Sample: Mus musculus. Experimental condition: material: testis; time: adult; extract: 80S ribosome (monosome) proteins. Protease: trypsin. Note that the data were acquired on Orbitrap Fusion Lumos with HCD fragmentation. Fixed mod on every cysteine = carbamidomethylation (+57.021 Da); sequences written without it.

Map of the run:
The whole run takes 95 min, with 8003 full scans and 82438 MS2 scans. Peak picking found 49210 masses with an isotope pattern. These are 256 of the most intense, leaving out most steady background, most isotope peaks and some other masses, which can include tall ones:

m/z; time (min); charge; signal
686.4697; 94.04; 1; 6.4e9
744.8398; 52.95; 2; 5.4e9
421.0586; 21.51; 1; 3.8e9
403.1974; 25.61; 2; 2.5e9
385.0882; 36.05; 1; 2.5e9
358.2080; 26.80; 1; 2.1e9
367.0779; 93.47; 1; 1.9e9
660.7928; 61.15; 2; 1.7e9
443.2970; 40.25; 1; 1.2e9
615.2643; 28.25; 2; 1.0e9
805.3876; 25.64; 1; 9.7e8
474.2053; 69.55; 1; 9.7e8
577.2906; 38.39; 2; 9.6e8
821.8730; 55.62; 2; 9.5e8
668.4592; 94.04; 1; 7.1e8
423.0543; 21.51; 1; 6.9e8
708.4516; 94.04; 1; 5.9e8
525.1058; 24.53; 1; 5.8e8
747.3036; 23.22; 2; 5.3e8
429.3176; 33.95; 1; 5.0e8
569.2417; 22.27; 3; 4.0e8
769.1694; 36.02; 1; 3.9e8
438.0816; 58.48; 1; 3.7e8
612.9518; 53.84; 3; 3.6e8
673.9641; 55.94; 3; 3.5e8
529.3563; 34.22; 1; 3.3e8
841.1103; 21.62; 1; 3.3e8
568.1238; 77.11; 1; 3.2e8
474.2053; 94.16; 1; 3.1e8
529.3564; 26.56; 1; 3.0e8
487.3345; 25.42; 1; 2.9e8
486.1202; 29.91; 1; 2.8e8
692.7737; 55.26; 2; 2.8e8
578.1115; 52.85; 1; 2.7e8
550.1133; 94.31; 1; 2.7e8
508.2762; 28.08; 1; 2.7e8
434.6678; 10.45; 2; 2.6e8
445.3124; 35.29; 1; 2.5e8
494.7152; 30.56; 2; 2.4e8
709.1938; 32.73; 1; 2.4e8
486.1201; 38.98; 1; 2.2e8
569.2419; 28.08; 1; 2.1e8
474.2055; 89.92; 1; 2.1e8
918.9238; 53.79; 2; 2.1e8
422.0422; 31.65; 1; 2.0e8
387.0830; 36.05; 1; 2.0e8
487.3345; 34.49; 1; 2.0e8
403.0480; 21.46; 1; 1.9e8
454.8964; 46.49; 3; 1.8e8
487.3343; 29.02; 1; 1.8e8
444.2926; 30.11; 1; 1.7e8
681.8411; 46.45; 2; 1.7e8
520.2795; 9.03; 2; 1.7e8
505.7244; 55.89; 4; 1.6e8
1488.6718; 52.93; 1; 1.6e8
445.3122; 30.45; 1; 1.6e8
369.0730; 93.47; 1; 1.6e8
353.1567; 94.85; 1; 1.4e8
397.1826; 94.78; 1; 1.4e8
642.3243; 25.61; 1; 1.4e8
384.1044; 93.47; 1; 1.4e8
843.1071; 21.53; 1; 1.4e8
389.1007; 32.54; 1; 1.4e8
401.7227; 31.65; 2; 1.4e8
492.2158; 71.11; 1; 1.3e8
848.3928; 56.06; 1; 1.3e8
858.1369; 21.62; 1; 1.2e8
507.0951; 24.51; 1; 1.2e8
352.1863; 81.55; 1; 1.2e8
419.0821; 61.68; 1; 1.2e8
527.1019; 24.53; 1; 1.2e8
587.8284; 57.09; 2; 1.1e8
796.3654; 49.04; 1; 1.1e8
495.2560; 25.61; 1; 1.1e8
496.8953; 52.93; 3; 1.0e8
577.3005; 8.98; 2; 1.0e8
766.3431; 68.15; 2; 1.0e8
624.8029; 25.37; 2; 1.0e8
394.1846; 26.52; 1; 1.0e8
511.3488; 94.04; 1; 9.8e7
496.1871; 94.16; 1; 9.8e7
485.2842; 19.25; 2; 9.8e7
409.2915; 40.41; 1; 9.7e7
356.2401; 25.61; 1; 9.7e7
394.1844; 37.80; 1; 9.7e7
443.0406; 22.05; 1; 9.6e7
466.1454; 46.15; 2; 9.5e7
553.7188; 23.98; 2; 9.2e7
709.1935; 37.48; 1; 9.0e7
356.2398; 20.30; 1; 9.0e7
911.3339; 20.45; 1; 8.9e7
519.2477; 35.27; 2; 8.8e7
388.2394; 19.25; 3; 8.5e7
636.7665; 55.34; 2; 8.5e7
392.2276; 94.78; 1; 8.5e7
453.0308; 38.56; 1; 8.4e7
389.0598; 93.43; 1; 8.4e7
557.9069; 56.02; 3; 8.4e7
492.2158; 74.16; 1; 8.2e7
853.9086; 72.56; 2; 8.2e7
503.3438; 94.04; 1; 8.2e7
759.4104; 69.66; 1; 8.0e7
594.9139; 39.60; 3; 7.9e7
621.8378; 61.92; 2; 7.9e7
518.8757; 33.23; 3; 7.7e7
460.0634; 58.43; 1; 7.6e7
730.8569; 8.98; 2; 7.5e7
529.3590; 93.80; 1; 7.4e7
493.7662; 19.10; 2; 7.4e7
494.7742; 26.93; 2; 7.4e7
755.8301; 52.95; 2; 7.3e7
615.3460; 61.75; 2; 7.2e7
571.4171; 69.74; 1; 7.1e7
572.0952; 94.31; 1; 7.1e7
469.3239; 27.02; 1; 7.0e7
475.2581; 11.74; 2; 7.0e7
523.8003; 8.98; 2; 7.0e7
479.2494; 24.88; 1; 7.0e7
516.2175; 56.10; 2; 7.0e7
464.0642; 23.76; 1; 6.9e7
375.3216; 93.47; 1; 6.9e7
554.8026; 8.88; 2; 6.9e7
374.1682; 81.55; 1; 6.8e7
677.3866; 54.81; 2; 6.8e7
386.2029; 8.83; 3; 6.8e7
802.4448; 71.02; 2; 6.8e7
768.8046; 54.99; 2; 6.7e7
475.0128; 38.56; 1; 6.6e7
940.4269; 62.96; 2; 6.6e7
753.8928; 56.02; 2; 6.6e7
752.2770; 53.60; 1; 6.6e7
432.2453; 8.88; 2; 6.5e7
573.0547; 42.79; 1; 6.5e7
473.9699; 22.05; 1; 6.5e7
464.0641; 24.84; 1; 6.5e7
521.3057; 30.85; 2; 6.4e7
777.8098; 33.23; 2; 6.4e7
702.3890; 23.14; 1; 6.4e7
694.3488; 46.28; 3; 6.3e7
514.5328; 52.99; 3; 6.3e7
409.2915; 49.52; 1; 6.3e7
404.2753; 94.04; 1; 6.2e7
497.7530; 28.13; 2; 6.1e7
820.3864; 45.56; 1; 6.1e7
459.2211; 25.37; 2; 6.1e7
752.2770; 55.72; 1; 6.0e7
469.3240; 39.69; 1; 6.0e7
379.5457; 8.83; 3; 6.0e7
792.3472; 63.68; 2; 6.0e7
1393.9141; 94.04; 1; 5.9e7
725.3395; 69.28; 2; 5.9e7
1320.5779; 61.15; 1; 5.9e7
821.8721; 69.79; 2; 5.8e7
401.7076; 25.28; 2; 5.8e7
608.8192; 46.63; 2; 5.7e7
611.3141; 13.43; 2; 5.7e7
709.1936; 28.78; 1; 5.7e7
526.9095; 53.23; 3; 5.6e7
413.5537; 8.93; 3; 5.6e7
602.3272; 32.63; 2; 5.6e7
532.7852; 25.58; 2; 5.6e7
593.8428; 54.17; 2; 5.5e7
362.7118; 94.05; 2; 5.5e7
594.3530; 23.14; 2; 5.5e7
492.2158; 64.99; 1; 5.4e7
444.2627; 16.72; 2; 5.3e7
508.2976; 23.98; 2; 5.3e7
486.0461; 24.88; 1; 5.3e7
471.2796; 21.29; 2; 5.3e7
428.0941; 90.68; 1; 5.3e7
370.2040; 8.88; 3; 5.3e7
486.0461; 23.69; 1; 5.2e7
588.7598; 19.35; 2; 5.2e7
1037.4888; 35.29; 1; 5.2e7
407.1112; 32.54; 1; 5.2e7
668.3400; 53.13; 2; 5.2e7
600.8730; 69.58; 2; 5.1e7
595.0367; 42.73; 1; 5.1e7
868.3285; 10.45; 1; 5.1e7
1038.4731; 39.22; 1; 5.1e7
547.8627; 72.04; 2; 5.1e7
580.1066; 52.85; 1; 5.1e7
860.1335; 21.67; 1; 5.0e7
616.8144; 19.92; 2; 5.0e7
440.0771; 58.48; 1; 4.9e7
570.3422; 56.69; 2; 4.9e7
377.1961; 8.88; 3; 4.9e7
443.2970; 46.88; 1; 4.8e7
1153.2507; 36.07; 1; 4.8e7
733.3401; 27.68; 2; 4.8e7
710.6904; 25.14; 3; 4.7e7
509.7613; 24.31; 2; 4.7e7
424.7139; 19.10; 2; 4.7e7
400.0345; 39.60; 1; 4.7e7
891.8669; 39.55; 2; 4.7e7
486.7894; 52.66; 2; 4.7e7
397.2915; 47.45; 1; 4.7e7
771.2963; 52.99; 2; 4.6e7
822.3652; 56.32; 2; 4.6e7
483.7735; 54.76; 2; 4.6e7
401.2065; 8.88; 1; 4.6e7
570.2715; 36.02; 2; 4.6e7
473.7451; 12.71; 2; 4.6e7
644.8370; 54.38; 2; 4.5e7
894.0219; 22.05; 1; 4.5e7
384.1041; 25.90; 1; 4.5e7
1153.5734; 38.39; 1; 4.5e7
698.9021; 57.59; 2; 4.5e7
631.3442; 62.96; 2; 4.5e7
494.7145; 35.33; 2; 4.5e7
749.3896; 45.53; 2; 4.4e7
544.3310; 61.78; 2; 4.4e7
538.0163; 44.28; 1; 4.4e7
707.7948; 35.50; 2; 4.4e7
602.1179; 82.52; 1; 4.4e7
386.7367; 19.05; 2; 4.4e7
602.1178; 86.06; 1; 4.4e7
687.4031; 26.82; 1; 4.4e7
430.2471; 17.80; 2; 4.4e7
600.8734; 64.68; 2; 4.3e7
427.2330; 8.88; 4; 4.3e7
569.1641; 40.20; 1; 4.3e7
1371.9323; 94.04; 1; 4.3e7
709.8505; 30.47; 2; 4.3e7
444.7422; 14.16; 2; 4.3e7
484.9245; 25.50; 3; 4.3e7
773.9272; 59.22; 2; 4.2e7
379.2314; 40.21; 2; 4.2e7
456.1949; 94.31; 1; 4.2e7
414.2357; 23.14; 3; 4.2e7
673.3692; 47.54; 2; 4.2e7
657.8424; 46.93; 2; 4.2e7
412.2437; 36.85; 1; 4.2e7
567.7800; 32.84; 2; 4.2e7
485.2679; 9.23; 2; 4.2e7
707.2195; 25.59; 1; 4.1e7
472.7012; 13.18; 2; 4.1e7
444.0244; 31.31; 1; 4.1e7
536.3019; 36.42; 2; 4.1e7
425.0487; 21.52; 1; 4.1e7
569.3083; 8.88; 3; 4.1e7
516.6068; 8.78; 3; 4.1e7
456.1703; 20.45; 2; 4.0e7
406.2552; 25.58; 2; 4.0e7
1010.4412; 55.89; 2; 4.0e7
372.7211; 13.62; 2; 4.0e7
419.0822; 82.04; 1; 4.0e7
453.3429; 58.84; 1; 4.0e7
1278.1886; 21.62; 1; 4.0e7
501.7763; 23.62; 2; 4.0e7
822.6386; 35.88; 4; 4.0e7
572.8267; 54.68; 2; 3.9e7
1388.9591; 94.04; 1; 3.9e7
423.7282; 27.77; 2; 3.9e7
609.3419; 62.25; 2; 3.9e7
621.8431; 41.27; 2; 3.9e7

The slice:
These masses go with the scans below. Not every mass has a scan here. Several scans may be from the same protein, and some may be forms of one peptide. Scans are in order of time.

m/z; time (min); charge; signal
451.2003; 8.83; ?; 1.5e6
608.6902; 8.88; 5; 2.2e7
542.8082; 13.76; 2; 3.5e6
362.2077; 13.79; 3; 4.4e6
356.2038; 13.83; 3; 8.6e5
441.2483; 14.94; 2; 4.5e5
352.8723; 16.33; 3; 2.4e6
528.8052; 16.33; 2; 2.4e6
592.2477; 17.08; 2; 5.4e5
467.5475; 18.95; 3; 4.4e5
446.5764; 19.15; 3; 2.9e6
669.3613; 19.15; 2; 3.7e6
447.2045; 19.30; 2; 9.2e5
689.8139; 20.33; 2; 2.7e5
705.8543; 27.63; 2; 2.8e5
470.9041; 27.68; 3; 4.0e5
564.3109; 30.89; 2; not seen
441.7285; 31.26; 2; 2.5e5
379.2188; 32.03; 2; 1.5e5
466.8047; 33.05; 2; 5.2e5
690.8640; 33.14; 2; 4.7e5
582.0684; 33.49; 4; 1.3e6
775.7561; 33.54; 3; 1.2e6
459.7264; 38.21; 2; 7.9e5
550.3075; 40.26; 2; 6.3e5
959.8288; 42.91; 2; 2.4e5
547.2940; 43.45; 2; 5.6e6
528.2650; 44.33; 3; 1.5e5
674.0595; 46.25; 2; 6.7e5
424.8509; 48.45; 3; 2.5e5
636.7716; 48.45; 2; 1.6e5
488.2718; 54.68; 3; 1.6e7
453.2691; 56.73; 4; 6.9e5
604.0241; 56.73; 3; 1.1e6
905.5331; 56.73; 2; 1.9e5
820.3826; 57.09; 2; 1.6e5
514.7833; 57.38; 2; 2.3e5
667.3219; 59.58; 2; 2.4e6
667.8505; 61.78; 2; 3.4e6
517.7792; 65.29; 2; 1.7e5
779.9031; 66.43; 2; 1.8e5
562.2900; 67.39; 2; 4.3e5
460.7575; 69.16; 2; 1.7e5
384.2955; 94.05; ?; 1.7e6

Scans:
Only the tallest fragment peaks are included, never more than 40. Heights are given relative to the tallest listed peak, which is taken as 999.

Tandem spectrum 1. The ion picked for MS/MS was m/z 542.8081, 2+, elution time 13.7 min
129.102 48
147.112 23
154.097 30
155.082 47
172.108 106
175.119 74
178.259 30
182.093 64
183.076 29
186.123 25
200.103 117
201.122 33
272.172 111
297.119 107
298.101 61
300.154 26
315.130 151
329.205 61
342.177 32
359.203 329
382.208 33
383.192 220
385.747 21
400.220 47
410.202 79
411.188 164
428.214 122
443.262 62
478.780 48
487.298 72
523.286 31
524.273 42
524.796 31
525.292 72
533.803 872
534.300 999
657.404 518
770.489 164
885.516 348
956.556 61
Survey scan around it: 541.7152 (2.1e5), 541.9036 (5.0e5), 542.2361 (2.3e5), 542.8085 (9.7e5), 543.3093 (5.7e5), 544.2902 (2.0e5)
Possible peptides: {"QADIIGKPSR": "99%"}
From: Glycerol-3-phosphate phosphatase (Pgp, Q8CHP8)
Matched peaks:
ion	m/z
a2	172.108
y1	175.119
b2-H2O	182.093
b2-NH3	183.076
int GK	186.123
b2	200.103
b3-H2O	297.119
b3-NH3	298.101
int ADI	300.154
b3	315.130
y6(2+)	329.205
y3-NH3	342.177
y3	359.203
y7(2+)	385.747
a4	400.220
b4-H2O	410.202
b4-NH3	411.188
b4	428.214
y8(2+)	443.262
y9(2+)	478.780
y4	487.298
b5-H2O	523.286
b5-NH3	524.273
parent-H2O(2+)	533.803
parent-NH3(2+)	534.300
y6	657.404
y7	770.489
y8	885.516
y9	956.556

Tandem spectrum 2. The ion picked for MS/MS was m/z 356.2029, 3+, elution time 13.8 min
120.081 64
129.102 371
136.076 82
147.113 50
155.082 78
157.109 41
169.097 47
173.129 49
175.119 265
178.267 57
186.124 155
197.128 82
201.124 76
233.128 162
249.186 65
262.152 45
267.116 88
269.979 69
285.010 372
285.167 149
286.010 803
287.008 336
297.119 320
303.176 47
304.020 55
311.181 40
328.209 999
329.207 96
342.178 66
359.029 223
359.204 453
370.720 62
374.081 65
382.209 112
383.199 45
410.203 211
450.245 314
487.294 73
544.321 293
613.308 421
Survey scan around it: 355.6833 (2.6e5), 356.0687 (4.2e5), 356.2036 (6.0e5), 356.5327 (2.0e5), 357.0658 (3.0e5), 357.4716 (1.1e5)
Against scan 1, the neutral mass is about 18.01 Da lighter. Shared peaks include scan 1's y1, y3, y4 and y6(2+). Moved by the same mass: scan 1's b3 to 297.119, b4 to 410.203.
Possible peptides: {"QAD[Dehydrated]IIGKPSR": "85%"}
From: Glycerol-3-phosphate phosphatase (Pgp, Q8CHP8)
Matched peaks:
ion	m/z
y1-H2O	157.109
y1	175.119
y2	262.152
b3	297.119
y6(2+)	329.207
y3-NH3	342.178
y3	359.204
a4	382.209
b4	410.203
y4	487.294
y5	544.321

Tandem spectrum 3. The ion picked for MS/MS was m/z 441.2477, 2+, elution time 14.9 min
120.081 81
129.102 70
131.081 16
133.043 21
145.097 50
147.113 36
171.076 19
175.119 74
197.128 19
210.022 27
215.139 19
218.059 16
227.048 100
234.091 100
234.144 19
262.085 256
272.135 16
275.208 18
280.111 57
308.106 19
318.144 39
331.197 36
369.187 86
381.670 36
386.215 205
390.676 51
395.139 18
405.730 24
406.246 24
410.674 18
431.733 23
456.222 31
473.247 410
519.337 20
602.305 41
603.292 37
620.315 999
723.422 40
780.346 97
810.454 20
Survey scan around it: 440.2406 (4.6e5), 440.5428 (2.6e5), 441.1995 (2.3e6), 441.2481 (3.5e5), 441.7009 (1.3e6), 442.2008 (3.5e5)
Possible peptides: {"ASGFLMKK": "90%"}
From: Phosphoglycerate kinase 2 (Pgk2, P09041)
Matched peaks:
ion	m/z
imm F	120.081
y1-H2O	129.102
a2	131.081
y1	147.113
y2	275.208
y7(2+)	405.730
y3	406.246
y4	519.337
y6	723.422
y7	810.454

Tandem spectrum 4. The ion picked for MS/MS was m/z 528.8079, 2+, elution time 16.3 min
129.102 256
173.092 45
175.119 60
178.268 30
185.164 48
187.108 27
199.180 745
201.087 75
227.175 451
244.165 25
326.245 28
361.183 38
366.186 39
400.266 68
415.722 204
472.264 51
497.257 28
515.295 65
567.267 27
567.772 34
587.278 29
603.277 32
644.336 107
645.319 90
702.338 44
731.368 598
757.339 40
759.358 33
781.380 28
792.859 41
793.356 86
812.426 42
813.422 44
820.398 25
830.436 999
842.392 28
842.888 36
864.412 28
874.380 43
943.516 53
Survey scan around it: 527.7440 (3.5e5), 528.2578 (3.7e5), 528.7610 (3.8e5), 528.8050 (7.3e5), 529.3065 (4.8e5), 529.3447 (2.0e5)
Possible peptides: {"LIVSEDRPK": "99%"}
From: Calcium-binding and spermatid-specific protein 1 (Cabs1, Q8C633)
Matched peaks:
ion	m/z
y1-H2O	129.102
int VS	187.108
a2	199.180
b2	227.175
y2	244.165
b3	326.245
y6(2+)	366.186
y3	400.266
y7(2+)	415.722
y8(2+)	472.264
y4	515.295
y5	644.336
y6	731.368
y7-H2O	812.426
y7	830.436
y8	943.516

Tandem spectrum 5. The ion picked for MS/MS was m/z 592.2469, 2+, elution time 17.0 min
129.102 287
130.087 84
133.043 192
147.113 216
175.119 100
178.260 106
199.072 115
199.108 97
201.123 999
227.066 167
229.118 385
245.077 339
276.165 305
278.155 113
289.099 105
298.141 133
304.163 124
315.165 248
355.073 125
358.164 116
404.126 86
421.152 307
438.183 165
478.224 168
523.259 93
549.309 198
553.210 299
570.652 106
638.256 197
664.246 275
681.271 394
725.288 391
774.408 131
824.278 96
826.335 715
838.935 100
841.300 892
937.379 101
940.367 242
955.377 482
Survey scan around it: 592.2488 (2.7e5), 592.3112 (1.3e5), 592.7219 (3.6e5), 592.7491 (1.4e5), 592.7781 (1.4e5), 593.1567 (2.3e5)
Possible peptides: {"DLETSCSDTR": "99%"}
From: Dynactin subunit 1 (Dctn1, O08788)
Matched peaks:
ion	m/z
imm C(cam)	133.043
y1	175.119
a2	201.123
b2	229.118
y2	276.165
b3	358.164
y4	478.224
y5	638.256
y6	725.288
y7	826.335
y8	955.377

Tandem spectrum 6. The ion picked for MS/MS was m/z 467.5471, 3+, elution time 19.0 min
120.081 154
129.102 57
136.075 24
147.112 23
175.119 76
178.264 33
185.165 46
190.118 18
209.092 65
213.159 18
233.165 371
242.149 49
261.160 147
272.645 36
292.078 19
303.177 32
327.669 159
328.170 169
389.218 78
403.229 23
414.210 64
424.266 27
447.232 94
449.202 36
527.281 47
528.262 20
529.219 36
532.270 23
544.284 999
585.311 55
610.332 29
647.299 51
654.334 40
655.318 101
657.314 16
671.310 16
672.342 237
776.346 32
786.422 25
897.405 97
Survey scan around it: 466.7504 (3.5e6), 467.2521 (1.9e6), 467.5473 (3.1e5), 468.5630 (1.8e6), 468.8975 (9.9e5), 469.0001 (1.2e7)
Possible peptides: {"VLMCPEHETER": "90%"}
From: E3 ubiquitin-protein ligase Trim36 (Trim36, Q80WG7)
Matched peaks:
ion	m/z
y1	175.119
a2	185.165
b2	213.159
y7(2+)	449.202
y8(2+)	529.219
y5	671.310
y7	897.405
Probable second peptide in the scan: FLQPGSQR (2+), giving b2 261.160, y2 303.177, b3 389.218, y4 447.232, y5 544.284, y6 672.342

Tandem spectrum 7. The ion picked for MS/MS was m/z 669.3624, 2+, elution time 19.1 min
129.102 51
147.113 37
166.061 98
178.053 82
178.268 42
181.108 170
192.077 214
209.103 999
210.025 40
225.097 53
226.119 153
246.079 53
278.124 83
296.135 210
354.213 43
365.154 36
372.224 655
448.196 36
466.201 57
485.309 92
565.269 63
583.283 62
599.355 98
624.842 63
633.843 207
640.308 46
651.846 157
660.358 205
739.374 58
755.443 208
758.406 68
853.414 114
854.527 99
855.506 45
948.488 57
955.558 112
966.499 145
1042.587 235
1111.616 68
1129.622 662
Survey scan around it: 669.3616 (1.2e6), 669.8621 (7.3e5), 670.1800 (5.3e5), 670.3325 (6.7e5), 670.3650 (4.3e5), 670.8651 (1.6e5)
Possible peptides: {"AHSSTVGVNLPQK": "99%"}
From: Phosphoglycerate kinase 2 (Pgk2, P09041)
Matched peaks:
ion	m/z
y1-H2O	129.102
y1	147.113
a2	181.108
b2	209.103
int HS	225.097
int PQ	226.119
b3-H2O	278.124
b3	296.135
y3-H2O	354.213
b4-H2O	365.154
y3	372.224
b5-H2O	466.201
y4	485.309
b6-H2O	565.269
b6	583.283
y5	599.355
y12-H2O(2+)	624.842
y12(2+)	633.843
b7	640.308
parent-H2O(2+)	660.358
b8	739.374
y7	755.443
b9	853.414
b10-H2O	948.488
y9	955.558
b10	966.499
y10	1042.587
y11-H2O	1111.616
y11	1129.622

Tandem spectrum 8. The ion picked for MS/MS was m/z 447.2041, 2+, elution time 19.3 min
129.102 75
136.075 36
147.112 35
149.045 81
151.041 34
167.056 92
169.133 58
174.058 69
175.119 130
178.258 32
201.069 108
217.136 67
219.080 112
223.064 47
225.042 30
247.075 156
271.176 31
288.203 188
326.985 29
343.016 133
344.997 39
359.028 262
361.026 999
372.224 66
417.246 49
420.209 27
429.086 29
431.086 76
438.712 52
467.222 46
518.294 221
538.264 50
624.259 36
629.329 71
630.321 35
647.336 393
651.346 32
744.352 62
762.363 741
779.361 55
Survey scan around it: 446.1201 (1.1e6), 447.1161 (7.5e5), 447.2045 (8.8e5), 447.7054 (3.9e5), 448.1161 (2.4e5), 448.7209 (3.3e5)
Possible peptides: {"MDETEIR": "99%"}
From: Deleted in azoospermia-like (Dazl, Q64368)
Matched peaks:
ion	m/z
y1	175.119
a2	219.080
b2	247.075
y2-NH3	271.176
y2	288.203
y3	417.246
y4	518.294
y5-H2O	629.329
y5	647.336
y6-H2O	744.352
y6	762.363

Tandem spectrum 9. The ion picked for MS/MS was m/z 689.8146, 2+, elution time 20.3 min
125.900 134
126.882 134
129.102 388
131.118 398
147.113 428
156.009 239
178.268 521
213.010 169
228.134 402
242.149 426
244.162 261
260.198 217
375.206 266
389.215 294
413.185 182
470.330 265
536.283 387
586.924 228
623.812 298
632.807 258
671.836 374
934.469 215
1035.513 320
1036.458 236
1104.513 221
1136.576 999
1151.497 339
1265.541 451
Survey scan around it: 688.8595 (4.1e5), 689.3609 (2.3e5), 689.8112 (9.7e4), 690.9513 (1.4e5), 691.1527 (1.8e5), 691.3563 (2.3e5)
Possible peptides: {"INDDQEQFNQK": "99%"}
From: Phosphatidylethanolamine-binding protein 4 (Pebp4, Q9D9G2)
Matched peaks:
ion	m/z
y1-H2O	129.102
y1	147.113
b2	228.134
y3	389.215
y4	536.283
y9	1151.497
y10	1265.541

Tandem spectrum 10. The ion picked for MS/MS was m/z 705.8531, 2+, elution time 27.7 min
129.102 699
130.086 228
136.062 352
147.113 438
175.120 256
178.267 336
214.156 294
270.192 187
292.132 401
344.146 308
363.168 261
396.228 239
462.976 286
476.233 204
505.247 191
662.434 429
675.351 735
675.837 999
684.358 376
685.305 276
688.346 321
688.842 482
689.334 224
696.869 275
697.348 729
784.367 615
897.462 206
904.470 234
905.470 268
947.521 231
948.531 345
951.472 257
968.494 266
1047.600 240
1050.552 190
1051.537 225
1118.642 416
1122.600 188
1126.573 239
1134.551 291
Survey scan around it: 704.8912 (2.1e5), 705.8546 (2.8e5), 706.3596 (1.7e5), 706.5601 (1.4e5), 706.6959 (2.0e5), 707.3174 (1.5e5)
Possible peptides: {"IDDVAIVGHSDNR": "99%"}
From: Profilin-3 (Pfn3, Q9DAD6)
Matched peaks:
ion	m/z
y1	175.120
b3	344.146
y9-NH3(2+)	476.233
y6	685.305
parent-NH3(2+)	697.348
y7	784.367
y8	897.462
y9-NH3	951.472
y9	968.494

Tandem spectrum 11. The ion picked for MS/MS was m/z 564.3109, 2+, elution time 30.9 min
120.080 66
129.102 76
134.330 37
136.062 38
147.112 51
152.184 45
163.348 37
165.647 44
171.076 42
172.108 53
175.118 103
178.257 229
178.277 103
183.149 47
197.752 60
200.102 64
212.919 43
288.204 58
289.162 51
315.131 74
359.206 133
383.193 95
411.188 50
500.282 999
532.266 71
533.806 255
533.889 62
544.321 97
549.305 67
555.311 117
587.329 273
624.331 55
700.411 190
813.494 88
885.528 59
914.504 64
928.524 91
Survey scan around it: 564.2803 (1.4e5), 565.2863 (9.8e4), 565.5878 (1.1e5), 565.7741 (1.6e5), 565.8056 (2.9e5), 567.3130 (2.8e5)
Against scan 1, this peptide measures about 43.01 Da heavier. Shared peaks include scan 1's b2, b3, y1 and y3. Moved by the same mass, divided by the ion's charge: that scan's y6 to 700.411, y7 to 813.494, y8 to 928.524, y9(2+) to 500.282.
Possible peptides: {"QADIIGK[Carbamyl]PSR": "85%"}
From: Glycerol-3-phosphate phosphatase (Pgp, Q8CHP8)
Matched peaks:
ion	m/z
a2	172.108
y1	175.118
b2	200.102
b3	315.131
y3	359.206
b4-NH3	411.188
y9(2+)	500.282
parent-H2O(2+)	555.311
y5	587.329
y6	700.411
y7	813.494
y8	928.524

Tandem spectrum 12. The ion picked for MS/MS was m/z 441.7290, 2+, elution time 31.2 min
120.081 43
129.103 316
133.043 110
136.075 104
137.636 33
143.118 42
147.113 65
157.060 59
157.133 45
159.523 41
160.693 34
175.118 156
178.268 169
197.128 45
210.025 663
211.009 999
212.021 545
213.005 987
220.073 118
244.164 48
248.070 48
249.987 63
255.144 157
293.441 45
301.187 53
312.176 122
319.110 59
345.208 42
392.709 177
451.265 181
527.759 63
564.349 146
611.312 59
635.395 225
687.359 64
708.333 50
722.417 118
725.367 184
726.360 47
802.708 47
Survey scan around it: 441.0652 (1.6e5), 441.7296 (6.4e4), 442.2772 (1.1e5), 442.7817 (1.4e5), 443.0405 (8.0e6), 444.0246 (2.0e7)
Possible peptides: {"CSALYLR": "75%"}
From: Glycerol-3-phosphate phosphatase (Pgp, Q8CHP8), if the peptide is right
Matched peaks:
ion	m/z
a1	133.043
imm Y	136.075
y1	175.118
a2	220.073
b2	248.070
b3	319.110
y3	451.265
y4	564.349
b6	708.333
y6	722.417

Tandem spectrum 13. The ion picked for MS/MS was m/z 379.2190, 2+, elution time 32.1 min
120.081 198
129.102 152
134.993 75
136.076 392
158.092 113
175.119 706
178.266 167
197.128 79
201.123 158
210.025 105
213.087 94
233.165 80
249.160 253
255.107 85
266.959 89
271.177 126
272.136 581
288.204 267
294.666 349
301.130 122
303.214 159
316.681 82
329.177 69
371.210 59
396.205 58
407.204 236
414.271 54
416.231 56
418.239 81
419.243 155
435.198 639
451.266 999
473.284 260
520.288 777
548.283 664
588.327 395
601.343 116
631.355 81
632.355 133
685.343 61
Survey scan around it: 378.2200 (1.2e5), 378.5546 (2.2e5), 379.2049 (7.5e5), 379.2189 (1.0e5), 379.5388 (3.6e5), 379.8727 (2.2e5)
Possible peptides: no peptide assigned

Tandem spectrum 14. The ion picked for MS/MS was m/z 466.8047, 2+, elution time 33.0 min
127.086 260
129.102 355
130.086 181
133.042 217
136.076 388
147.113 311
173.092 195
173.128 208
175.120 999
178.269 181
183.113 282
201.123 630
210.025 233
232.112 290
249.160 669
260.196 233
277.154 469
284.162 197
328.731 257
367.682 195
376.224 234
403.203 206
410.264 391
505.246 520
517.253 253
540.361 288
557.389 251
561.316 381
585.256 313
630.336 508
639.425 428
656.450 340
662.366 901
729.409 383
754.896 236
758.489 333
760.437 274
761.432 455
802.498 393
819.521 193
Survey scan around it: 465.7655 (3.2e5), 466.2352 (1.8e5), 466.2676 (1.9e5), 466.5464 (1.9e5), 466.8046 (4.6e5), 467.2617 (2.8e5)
Possible peptides: {"IYVLLRR": "95%"}
From: Enhancer of rudimentary homolog (Erh, P84089)
Matched peaks:
ion	m/z
imm Y	136.076
y1	175.120
a2	249.160
b2	277.154
y5(2+)	328.731
b3	376.224
y6(2+)	410.264
y4-NH3	540.361
y4	557.389
y5-NH3	639.425
y5	656.450
b6	758.489
y6-NH3	802.498
y6	819.521

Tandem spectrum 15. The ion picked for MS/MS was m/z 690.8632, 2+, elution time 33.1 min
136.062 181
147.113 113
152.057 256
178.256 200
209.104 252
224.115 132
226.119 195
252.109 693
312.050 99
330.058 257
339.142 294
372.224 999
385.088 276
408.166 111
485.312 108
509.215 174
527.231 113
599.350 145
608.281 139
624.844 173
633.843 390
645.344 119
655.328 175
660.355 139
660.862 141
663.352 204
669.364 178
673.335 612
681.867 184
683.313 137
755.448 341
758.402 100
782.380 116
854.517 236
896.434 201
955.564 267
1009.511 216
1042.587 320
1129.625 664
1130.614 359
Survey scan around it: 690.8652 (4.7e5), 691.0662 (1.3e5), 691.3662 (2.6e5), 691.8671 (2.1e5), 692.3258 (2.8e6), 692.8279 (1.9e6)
Compared with scan 7, this peptide measures about 43.00 Da heavier. Recurring here: scan 7's y3, y4, y5, y7, y9, y10, y11 and y12(2+). Moved by the same mass: that scan's b2 to 252.109, b3 to 339.142, b7 to 683.313, b8 to 782.380, b9 to 896.434.
Possible peptides: {"[Carbamyl]-AHSSTVGVNLPQK": "90%"}
From: Phosphoglycerate kinase 2 (Pgk2, P09041)
Matched peaks:
ion	m/z
y1	147.113
a2	224.115
int PQ	226.119
b2	252.109
b3	339.142
y3	372.224
b4-H2O	408.166
y4	485.312
b5-H2O	509.215
b5	527.231
y5	599.350
b6-H2O	608.281
y12-H2O(2+)	624.844
y12(2+)	633.843
parent-H2O(2+)	681.867
b7	683.313
y7	755.448
b8	782.380
y8	854.517
b9	896.434
y9	955.564
b10	1009.511
y10	1042.587
y11	1129.625

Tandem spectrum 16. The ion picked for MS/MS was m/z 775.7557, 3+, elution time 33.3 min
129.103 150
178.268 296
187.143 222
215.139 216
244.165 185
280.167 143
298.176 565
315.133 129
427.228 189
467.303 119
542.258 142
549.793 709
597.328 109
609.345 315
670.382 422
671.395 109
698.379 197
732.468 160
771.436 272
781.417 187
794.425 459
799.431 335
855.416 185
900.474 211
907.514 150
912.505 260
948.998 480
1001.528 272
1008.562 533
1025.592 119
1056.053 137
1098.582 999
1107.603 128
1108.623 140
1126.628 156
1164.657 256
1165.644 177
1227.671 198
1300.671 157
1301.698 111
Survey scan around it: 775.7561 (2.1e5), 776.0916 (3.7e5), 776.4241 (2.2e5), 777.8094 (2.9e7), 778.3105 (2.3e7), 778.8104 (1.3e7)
Possible peptides: {"LTTLPEKEITTPTETPNSKPK": "99%"}
From: Calcium-binding and spermatid-specific protein 1 (Cabs1, Q8C633)
Matched peaks:
ion	m/z
y1-H2O	129.103
a2	187.143
b2	215.139
y2	244.165
b3-H2O	298.176
int PNSK	427.228
y10(2+)	549.793
int PEKEI	597.328
y6	670.382
y13-H2O(2+)	698.379
y7	771.436
y8	900.474
b8	912.505
y17(2+)	948.998
y9	1001.528
b9-NH3	1008.562
b9	1025.592
y19(2+)	1056.053
y10	1098.582
b10-H2O	1108.623
b10	1126.628
b11	1227.671
y12	1300.671

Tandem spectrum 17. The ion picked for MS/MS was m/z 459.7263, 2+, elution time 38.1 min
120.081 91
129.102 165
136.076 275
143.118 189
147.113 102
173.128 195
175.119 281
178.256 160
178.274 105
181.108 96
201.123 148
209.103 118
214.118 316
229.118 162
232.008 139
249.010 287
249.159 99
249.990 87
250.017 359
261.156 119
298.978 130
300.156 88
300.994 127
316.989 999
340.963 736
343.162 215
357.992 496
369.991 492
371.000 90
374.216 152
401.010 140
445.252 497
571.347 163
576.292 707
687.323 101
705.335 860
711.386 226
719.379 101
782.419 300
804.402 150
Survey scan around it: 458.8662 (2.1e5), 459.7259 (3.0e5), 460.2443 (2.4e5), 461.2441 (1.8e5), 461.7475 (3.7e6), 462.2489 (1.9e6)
Possible peptides: {"[Carbamyl]-AVEMAAQR": "85%"}
From: Glycerol-3-phosphate phosphatase (Pgp, Q8CHP8)
Matched peaks:
ion	m/z
y1	175.119
b2	214.118
b3	343.162
y3	374.216
y4	445.252
y5	576.292
y6-H2O	687.323
y6	705.335
y7	804.402

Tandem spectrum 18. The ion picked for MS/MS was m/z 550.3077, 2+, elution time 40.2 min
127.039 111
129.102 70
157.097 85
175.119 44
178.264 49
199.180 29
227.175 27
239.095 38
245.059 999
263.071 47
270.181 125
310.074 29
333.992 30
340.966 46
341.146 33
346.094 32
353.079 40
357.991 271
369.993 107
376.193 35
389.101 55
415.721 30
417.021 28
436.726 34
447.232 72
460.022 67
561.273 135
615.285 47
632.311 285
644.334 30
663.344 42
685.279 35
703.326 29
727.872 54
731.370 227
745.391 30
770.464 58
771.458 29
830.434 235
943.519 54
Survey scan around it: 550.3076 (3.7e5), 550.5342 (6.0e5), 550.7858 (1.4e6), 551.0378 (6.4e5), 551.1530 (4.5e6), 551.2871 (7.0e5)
Relative to scan 4, the neutral mass is about 43.00 Da heavier. The peaks in common include scan 4's y5, y6, y7, y7(2+) and y8. Moved by the same mass: that scan's b2 to 270.181.
Possible peptides: {"[Carbamyl]-LIVSEDRPK": "85%"}
From: Calcium-binding and spermatid-specific protein 1 (Cabs1, Q8C633)
Matched peaks:
ion	m/z
a1	129.102
b1	157.097
b2	270.181
y7(2+)	415.721
y5	644.334
y6	731.370
y7	830.434
y8	943.519

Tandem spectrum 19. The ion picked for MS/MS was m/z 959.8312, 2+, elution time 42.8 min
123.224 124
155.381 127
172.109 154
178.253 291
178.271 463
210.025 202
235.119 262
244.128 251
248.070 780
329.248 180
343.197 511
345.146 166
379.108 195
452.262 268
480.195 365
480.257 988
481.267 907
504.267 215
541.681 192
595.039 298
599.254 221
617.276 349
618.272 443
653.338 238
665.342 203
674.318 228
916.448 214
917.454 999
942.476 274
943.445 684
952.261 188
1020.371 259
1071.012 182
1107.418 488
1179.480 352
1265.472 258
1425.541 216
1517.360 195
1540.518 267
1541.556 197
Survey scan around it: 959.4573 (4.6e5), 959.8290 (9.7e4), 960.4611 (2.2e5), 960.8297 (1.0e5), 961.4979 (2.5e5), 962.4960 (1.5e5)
Possible peptides: {"SCMDCSASYCNECFK": "90%"}
From: E3 ubiquitin-protein ligase Trim36 (Trim36, Q80WG7)
Matched peaks:
ion	m/z
b2	248.070
b3	379.108
y7	1020.371
y8	1107.418
y10	1265.472
y11	1425.541
y12	1540.518

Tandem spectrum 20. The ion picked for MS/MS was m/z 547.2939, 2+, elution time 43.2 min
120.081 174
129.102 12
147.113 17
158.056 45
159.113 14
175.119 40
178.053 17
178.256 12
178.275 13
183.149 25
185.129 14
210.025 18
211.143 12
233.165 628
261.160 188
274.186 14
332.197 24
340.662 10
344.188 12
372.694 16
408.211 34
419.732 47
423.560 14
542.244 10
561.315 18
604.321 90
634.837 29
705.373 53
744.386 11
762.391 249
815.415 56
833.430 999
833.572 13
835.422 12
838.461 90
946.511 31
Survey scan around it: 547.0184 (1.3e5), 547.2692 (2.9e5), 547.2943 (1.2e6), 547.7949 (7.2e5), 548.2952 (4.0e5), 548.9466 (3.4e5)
Possible peptides: {"FIAGTGCLVR": "99%"}
From: Glycerol-3-phosphate phosphatase (Pgp, Q8CHP8)
Matched peaks:
ion	m/z
imm F	120.081
y1	175.119
int IA	185.129
a2	233.165
b2	261.160
y2	274.186
b3	332.197
y6-H2O(2+)	344.188
y7-H2O(2+)	372.694
y8-H2O(2+)	408.211
y5	604.321
y6	705.373
y7-H2O	744.386
y7	762.391
y8-H2O	815.415
y8	833.430
y9	946.511

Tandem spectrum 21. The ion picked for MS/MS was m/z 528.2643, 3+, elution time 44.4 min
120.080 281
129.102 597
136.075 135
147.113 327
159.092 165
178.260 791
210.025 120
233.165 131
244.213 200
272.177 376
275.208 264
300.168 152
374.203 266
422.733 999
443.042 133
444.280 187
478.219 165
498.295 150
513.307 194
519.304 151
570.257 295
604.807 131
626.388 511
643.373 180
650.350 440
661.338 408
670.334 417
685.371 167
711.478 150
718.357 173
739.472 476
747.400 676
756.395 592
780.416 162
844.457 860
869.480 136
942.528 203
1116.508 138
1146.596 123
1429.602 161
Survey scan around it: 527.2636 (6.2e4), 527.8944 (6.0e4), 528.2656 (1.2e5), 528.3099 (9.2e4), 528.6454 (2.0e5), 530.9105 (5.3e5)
Possible peptides: unassigned
A peptide near this m/z would explain some peaks: LKVLDGIPPPYDKK (3+), giving y1 147.113, y2 275.208, b6 626.388, y5 650.350, b7 739.472, y6 747.400, y7 844.457

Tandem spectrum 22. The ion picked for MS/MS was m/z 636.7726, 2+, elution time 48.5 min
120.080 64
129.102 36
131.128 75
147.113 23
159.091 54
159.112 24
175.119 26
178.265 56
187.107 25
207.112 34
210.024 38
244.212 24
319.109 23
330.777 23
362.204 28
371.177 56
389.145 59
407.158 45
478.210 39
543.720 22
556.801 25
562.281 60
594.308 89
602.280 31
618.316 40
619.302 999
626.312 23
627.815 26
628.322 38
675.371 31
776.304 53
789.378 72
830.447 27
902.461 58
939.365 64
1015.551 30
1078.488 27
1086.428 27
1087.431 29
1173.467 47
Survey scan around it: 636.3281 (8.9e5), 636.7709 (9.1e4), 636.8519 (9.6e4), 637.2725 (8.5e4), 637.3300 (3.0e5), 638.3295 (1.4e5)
Possible peptides: {"VSFYDMDHMK": "90%"}
From: E3 ubiquitin-protein ligase Trim36 (Trim36, Q80WG7)
Matched peaks:
ion	m/z
imm F	120.080
y1-H2O	129.102
y1	147.113
a2	159.112
b2	187.107
y8(2+)	543.720
y6	776.304
y7	939.365
y8	1086.428
y8 M+1	1087.431
y9	1173.467

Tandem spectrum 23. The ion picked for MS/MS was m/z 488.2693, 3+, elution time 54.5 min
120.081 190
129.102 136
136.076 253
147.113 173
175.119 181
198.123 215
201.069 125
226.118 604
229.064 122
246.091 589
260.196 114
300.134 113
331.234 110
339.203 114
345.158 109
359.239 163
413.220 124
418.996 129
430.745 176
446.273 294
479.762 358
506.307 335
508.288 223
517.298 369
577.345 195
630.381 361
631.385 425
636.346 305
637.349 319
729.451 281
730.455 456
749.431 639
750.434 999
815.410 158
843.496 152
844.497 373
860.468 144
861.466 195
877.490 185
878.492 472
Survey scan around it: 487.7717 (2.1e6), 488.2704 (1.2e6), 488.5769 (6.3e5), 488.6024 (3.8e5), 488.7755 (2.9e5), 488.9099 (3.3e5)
Possible peptides: {"KISEIEDAAFLAR": "90%"}
From: Erlin-2 (Erlin2, Q8BFZ9)
Matched peaks:
ion	m/z
imm F	120.081
y1	175.119
y3	359.239
y4	506.307
y5	577.345
b7	815.410
Probable second peptide in the scan: MNVLADALK (2+), giving y1 147.113, b2 246.091, y2 260.196, y3 331.234, b3 345.158, y5 517.298, y6 630.381, y7 729.451, y8 843.496

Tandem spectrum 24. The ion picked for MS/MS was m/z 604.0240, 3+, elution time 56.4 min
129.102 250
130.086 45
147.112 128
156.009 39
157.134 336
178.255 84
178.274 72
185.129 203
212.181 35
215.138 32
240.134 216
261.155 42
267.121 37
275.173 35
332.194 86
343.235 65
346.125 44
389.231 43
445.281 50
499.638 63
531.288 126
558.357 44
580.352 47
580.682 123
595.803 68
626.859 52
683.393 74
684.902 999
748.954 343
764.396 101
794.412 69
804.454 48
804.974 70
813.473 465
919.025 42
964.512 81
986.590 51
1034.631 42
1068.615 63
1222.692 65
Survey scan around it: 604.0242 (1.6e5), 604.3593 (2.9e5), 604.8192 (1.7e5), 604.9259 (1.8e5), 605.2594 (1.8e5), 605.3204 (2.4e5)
Possible peptides: {"ALEKPERPFLAILGGAK": "99%"}
From: Phosphoglycerate kinase 2 (Pgk2, P09041)
Matched peaks:
ion	m/z
y1-H2O	129.102
y1-NH3	130.086
y1	147.112
a2	157.134
b2	185.129
b5-H2O(2+)	261.155
y3	275.173
y4	332.194
y5	445.281
y14(3+)	499.638
y6	558.357
b11(2+)	626.859
b12(2+)	683.393
y13(2+)	684.902
y14(2+)	748.954
y15-H2O(2+)	804.454
y15-NH3(2+)	804.974
y15(2+)	813.473
y10	986.590

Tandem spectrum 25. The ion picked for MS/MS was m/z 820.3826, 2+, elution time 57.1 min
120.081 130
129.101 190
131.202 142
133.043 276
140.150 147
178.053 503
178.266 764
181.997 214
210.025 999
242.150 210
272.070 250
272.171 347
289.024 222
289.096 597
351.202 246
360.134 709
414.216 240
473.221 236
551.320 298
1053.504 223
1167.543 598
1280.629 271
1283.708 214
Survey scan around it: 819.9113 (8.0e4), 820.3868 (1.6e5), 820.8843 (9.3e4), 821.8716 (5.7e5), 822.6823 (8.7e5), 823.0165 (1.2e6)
Possible peptides: {"CQALNDQCVSLFGK": "90%"}
From: Disintegrin and metalloproteinase domain-containing protein 18 (Adam18, Q9R157)
Matched peaks:
ion	m/z
imm F	120.081
y1-H2O	129.101
a1	133.043
b2-NH3	272.070
b2	289.096
y3	351.202
b3	360.134
b4	473.221
y5	551.320
y9	1053.504
y10	1167.543
y11	1280.629

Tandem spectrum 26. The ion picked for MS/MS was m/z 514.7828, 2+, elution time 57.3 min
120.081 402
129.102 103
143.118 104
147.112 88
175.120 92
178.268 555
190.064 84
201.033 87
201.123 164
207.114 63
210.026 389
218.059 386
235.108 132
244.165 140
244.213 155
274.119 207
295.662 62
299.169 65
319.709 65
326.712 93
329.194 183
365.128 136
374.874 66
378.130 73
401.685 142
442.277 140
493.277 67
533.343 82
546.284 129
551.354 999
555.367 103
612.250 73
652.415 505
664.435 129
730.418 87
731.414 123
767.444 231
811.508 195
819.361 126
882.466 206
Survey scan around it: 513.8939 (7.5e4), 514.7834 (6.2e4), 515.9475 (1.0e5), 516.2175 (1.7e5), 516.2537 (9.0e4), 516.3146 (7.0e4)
Possible peptides: {"GCFLPPLPK": "99%"}
From: Phosphatidylethanolamine-binding protein 4 (Pebp4, Q9D9G2)
Matched peaks:
ion	m/z
imm F	120.081
y1-H2O	129.102
y1	147.112
a2	190.064
b2	218.059
y2	244.165
b3	365.128
y5	551.354
y6	664.435
y7	811.508
Probable second peptide in the scan: FDDPLLGPR (2+), giving y1 175.120, y3 329.194, b3 378.130, y4 442.277, y6 652.415, y7 767.444, y8 882.466

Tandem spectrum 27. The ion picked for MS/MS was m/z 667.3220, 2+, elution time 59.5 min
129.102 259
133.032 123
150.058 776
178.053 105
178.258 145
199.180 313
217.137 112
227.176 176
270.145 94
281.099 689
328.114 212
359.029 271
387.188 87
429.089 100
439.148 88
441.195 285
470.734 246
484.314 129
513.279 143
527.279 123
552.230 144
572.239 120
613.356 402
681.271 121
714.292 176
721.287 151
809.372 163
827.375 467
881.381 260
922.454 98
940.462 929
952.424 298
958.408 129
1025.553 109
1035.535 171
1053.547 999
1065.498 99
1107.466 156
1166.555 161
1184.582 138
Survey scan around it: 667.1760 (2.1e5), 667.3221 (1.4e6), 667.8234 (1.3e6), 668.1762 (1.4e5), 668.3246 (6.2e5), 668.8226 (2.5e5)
Possible peptides: {"LLKEEPDDLMM": "99%"}
From: Calcium-binding and spermatid-specific protein 1 (Cabs1, Q8C633)
Matched peaks:
ion	m/z
y1	150.058
a2	199.180
b2	227.176
y2	281.099
int PDD	328.114
int KEE	387.188
int PDDL	441.195
b8(2+)	470.734
b4	484.314
b9(2+)	527.279
int PDDLM	572.239
b5	613.356
y6	721.287
b8-H2O	922.454
b8	940.462
a9	1025.553
b9-H2O	1035.535
b9	1053.547
y9	1107.466
b10	1184.582

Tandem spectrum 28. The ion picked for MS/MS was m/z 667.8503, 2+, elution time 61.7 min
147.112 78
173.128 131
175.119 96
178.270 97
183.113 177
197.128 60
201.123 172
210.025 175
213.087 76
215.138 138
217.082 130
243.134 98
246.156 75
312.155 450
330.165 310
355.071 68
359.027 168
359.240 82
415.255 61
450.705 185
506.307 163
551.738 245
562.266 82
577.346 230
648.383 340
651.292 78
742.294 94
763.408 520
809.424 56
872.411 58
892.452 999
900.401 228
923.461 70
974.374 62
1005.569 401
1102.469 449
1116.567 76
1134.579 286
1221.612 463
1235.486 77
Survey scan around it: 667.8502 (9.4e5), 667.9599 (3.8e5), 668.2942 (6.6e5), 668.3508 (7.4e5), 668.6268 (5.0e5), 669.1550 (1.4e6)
Against scan 23, the neutral mass is about 128.10 Da lighter. Shared peaks include that scan's y1, y3, y4 and y5.
Possible peptides: {"ISEIEDAAFLAR": "99%"}
From: Erlin-2 (Erlin2, Q8BFZ9) (or a close relative)
Matched peaks:
ion	m/z
a2	173.128
y1	175.119
b2-H2O	183.113
b2	201.123
int EI-CO	215.138
int SE	217.082
int EI	243.134
y2	246.156
b3-H2O	312.155
b3	330.165
y3	359.240
y4	506.307
y5	577.346
y6	648.383
y7	763.408
y8	892.452
y10-H2O	1116.567
y10	1134.579
y11	1221.612

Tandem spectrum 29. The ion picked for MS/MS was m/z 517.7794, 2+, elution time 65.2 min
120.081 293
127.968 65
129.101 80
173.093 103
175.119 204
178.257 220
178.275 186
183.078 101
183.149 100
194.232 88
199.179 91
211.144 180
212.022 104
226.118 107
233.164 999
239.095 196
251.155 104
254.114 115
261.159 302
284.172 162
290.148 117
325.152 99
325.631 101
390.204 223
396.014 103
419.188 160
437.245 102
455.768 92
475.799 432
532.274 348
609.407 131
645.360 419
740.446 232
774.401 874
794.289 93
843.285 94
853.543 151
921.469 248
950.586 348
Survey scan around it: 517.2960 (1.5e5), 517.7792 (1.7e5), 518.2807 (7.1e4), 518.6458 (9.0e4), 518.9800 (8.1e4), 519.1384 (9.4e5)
Possible peptides: {"LFEILEDR": "99%"}
From: E3 ubiquitin-protein ligase Trim36 (Trim36, Q80WG7)
Matched peaks:
ion	m/z
imm F	120.081
y1	175.119
a2	233.164
b2	261.159
y2	290.148
b3	390.204
y3	419.188
y4	532.274
y5	645.360
y6	774.401
y7	921.469

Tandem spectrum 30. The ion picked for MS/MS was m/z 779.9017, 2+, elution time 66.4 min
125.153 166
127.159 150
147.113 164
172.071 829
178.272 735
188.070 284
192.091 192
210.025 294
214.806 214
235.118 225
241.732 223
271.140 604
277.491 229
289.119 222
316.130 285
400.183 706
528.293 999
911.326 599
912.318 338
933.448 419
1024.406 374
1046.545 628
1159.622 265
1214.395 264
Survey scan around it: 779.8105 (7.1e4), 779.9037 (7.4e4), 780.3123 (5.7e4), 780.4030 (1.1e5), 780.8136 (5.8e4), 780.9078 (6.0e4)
Possible peptides: {"[Carbamyl]-QVEILNQYPHFK": "90%"}
From: Epoxide hydrolase 1 (Ephx1, Q9D379)
Matched peaks:
ion	m/z
y1	147.113
b1	172.071
int PH	235.118
b2	271.140
b3	400.183
y4	528.293
y7	933.448
y8	1046.545
y9	1159.622

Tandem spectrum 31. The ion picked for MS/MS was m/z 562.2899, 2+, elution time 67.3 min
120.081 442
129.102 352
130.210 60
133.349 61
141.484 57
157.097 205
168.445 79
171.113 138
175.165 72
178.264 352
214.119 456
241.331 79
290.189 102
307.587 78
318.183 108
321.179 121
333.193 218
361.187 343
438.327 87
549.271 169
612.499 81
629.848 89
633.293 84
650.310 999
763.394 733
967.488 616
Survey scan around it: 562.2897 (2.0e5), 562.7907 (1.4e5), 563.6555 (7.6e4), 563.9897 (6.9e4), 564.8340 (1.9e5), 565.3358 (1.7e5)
Possible peptides: {"[Carbamyl]-LGFITNNSSK": "90%"}
From: Glycerol-3-phosphate phosphatase (Pgp, Q8CHP8)
Matched peaks:
ion	m/z
imm F	120.081
a1	129.102
b1	157.097
b2	214.119
int GFI	318.183
y3	321.179
a3	333.193
b3	361.187
y5	549.271
y6-NH3	633.293
y6	650.310
y7	763.394
y9	967.488

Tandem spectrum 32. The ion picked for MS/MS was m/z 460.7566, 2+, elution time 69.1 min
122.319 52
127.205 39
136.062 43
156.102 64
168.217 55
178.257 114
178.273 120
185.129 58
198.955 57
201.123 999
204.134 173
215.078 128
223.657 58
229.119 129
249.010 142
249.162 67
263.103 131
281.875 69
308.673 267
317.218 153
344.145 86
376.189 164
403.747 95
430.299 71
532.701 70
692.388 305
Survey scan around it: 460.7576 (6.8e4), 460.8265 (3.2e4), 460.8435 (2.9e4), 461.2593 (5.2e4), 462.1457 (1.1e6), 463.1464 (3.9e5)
Possible peptides: {"DIDFLIGK": "99%"}
From: E3 ubiquitin-protein ligase Trim36 (Trim36, Q80WG7)
Matched peaks:
ion	m/z
a2	201.123
y2	204.134
b2	229.119
int DF	263.103
y3	317.218
b3	344.145
int IDF	376.189
y4	430.299
y6	692.388

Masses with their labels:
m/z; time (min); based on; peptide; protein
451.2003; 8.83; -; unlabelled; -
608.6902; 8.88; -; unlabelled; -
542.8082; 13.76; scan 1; QADIIGKPSR; Pgp
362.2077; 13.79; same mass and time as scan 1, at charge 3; QADIIGKPSR; Pgp
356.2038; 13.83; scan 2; QAD[Dehydrated]IIGKPSR; Pgp
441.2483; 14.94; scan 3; ASGFLMKK; Pgk2
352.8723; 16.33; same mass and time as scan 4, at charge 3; LIVSEDRPK; Cabs1
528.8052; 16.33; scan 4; LIVSEDRPK; Cabs1
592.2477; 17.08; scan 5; DLETSCSDTR; Dctn1
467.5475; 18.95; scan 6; VLMCPEHETER; Trim36
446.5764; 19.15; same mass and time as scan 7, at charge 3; AHSSTVGVNLPQK; Pgk2
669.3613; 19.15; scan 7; AHSSTVGVNLPQK; Pgk2
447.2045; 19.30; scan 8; MDETEIR; Dazl
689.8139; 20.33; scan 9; INDDQEQFNQK; Pebp4
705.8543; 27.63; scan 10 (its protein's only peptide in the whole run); IDDVAIVGHSDNR; Pfn3 (rests on one peptide)
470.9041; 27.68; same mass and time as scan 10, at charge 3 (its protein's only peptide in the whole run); IDDVAIVGHSDNR; Pfn3 (rests on one peptide)
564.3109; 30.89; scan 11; QADIIGK[Carbamyl]PSR; Pgp
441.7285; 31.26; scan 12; CSALYLR (uncertain); Pgp, if the peptide is right
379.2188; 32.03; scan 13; unlabelled; -
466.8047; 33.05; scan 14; IYVLLRR; Erh
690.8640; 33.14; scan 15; [Carbamyl]-AHSSTVGVNLPQK; Pgk2
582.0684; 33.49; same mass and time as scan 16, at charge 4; LTTLPEKEITTPTETPNSKPK; Cabs1
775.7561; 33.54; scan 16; LTTLPEKEITTPTETPNSKPK; Cabs1
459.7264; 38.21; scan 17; [Carbamyl]-AVEMAAQR; Pgp
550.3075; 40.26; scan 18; [Carbamyl]-LIVSEDRPK; Cabs1
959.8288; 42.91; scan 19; SCMDCSASYCNECFK; Trim36
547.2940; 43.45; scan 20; FIAGTGCLVR; Pgp
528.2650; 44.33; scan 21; unlabelled; -
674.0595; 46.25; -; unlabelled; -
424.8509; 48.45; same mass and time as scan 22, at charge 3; VSFYDMDHMK; Trim36
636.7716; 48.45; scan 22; VSFYDMDHMK; Trim36
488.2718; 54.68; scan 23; KISEIEDAAFLAR; Erlin2
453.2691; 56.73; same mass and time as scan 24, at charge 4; ALEKPERPFLAILGGAK; Pgk2
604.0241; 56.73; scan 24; ALEKPERPFLAILGGAK; Pgk2
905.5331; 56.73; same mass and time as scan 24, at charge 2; ALEKPERPFLAILGGAK; Pgk2
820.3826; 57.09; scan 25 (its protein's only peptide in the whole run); CQALNDQCVSLFGK; Adam18 (rests on one peptide)
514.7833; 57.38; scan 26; GCFLPPLPK; Pebp4
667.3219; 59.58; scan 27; LLKEEPDDLMM; Cabs1
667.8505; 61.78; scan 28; ISEIEDAAFLAR; Erlin2 (or a close relative)
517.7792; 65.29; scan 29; LFEILEDR; Trim36
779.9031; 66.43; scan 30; [Carbamyl]-QVEILNQYPHFK; Ephx1
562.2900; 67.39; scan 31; [Carbamyl]-LGFITNNSSK; Pgp
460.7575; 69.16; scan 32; DIDFLIGK; Trim36
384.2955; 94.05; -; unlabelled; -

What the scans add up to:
- Scans 1, 2, 11, 17, 20 and 31: 4 peptides of Glycerol-3-phosphate phosphatase (Pgp, Q8CHP8). These scans cover residues 63-72 and 211-238 of its 321 residues. Scan 12 may belong here too.
- Scans 3, 7, 15 and 24: 3 peptides of Phosphoglycerate kinase 2 (Pgk2, P09041). These scans cover residues 172-192 and 200-216 of its 417 residues.
- Scans 4, 16, 18 and 27: 3 peptides of Calcium-binding and spermatid-specific protein 1 (Cabs1, Q8C633). These scans cover residues 86-106, 239-247 and 381-391 of its 391 residues.
- Scans 6, 19, 22, 29 and 32: 5 peptides of E3 ubiquitin-protein ligase Trim36 (Trim36, Q80WG7). These scans cover residues 170-184, 209-219, 263-270, 306-313 and 678-687 of its 729 residues.
- Scans 9 and 26: 2 peptides of Phosphatidylethanolamine-binding protein 4 (Pebp4, Q9D9G2). These scans cover residues 51-59 and 232-242 of its 242 residues.
- Scans 23 and 28: 2 peptides of Erlin-2 (Erlin2, Q8BFZ9). These scans cover residues 241-253 of its 340 residues. 1 of the peptides could also come from a close relative.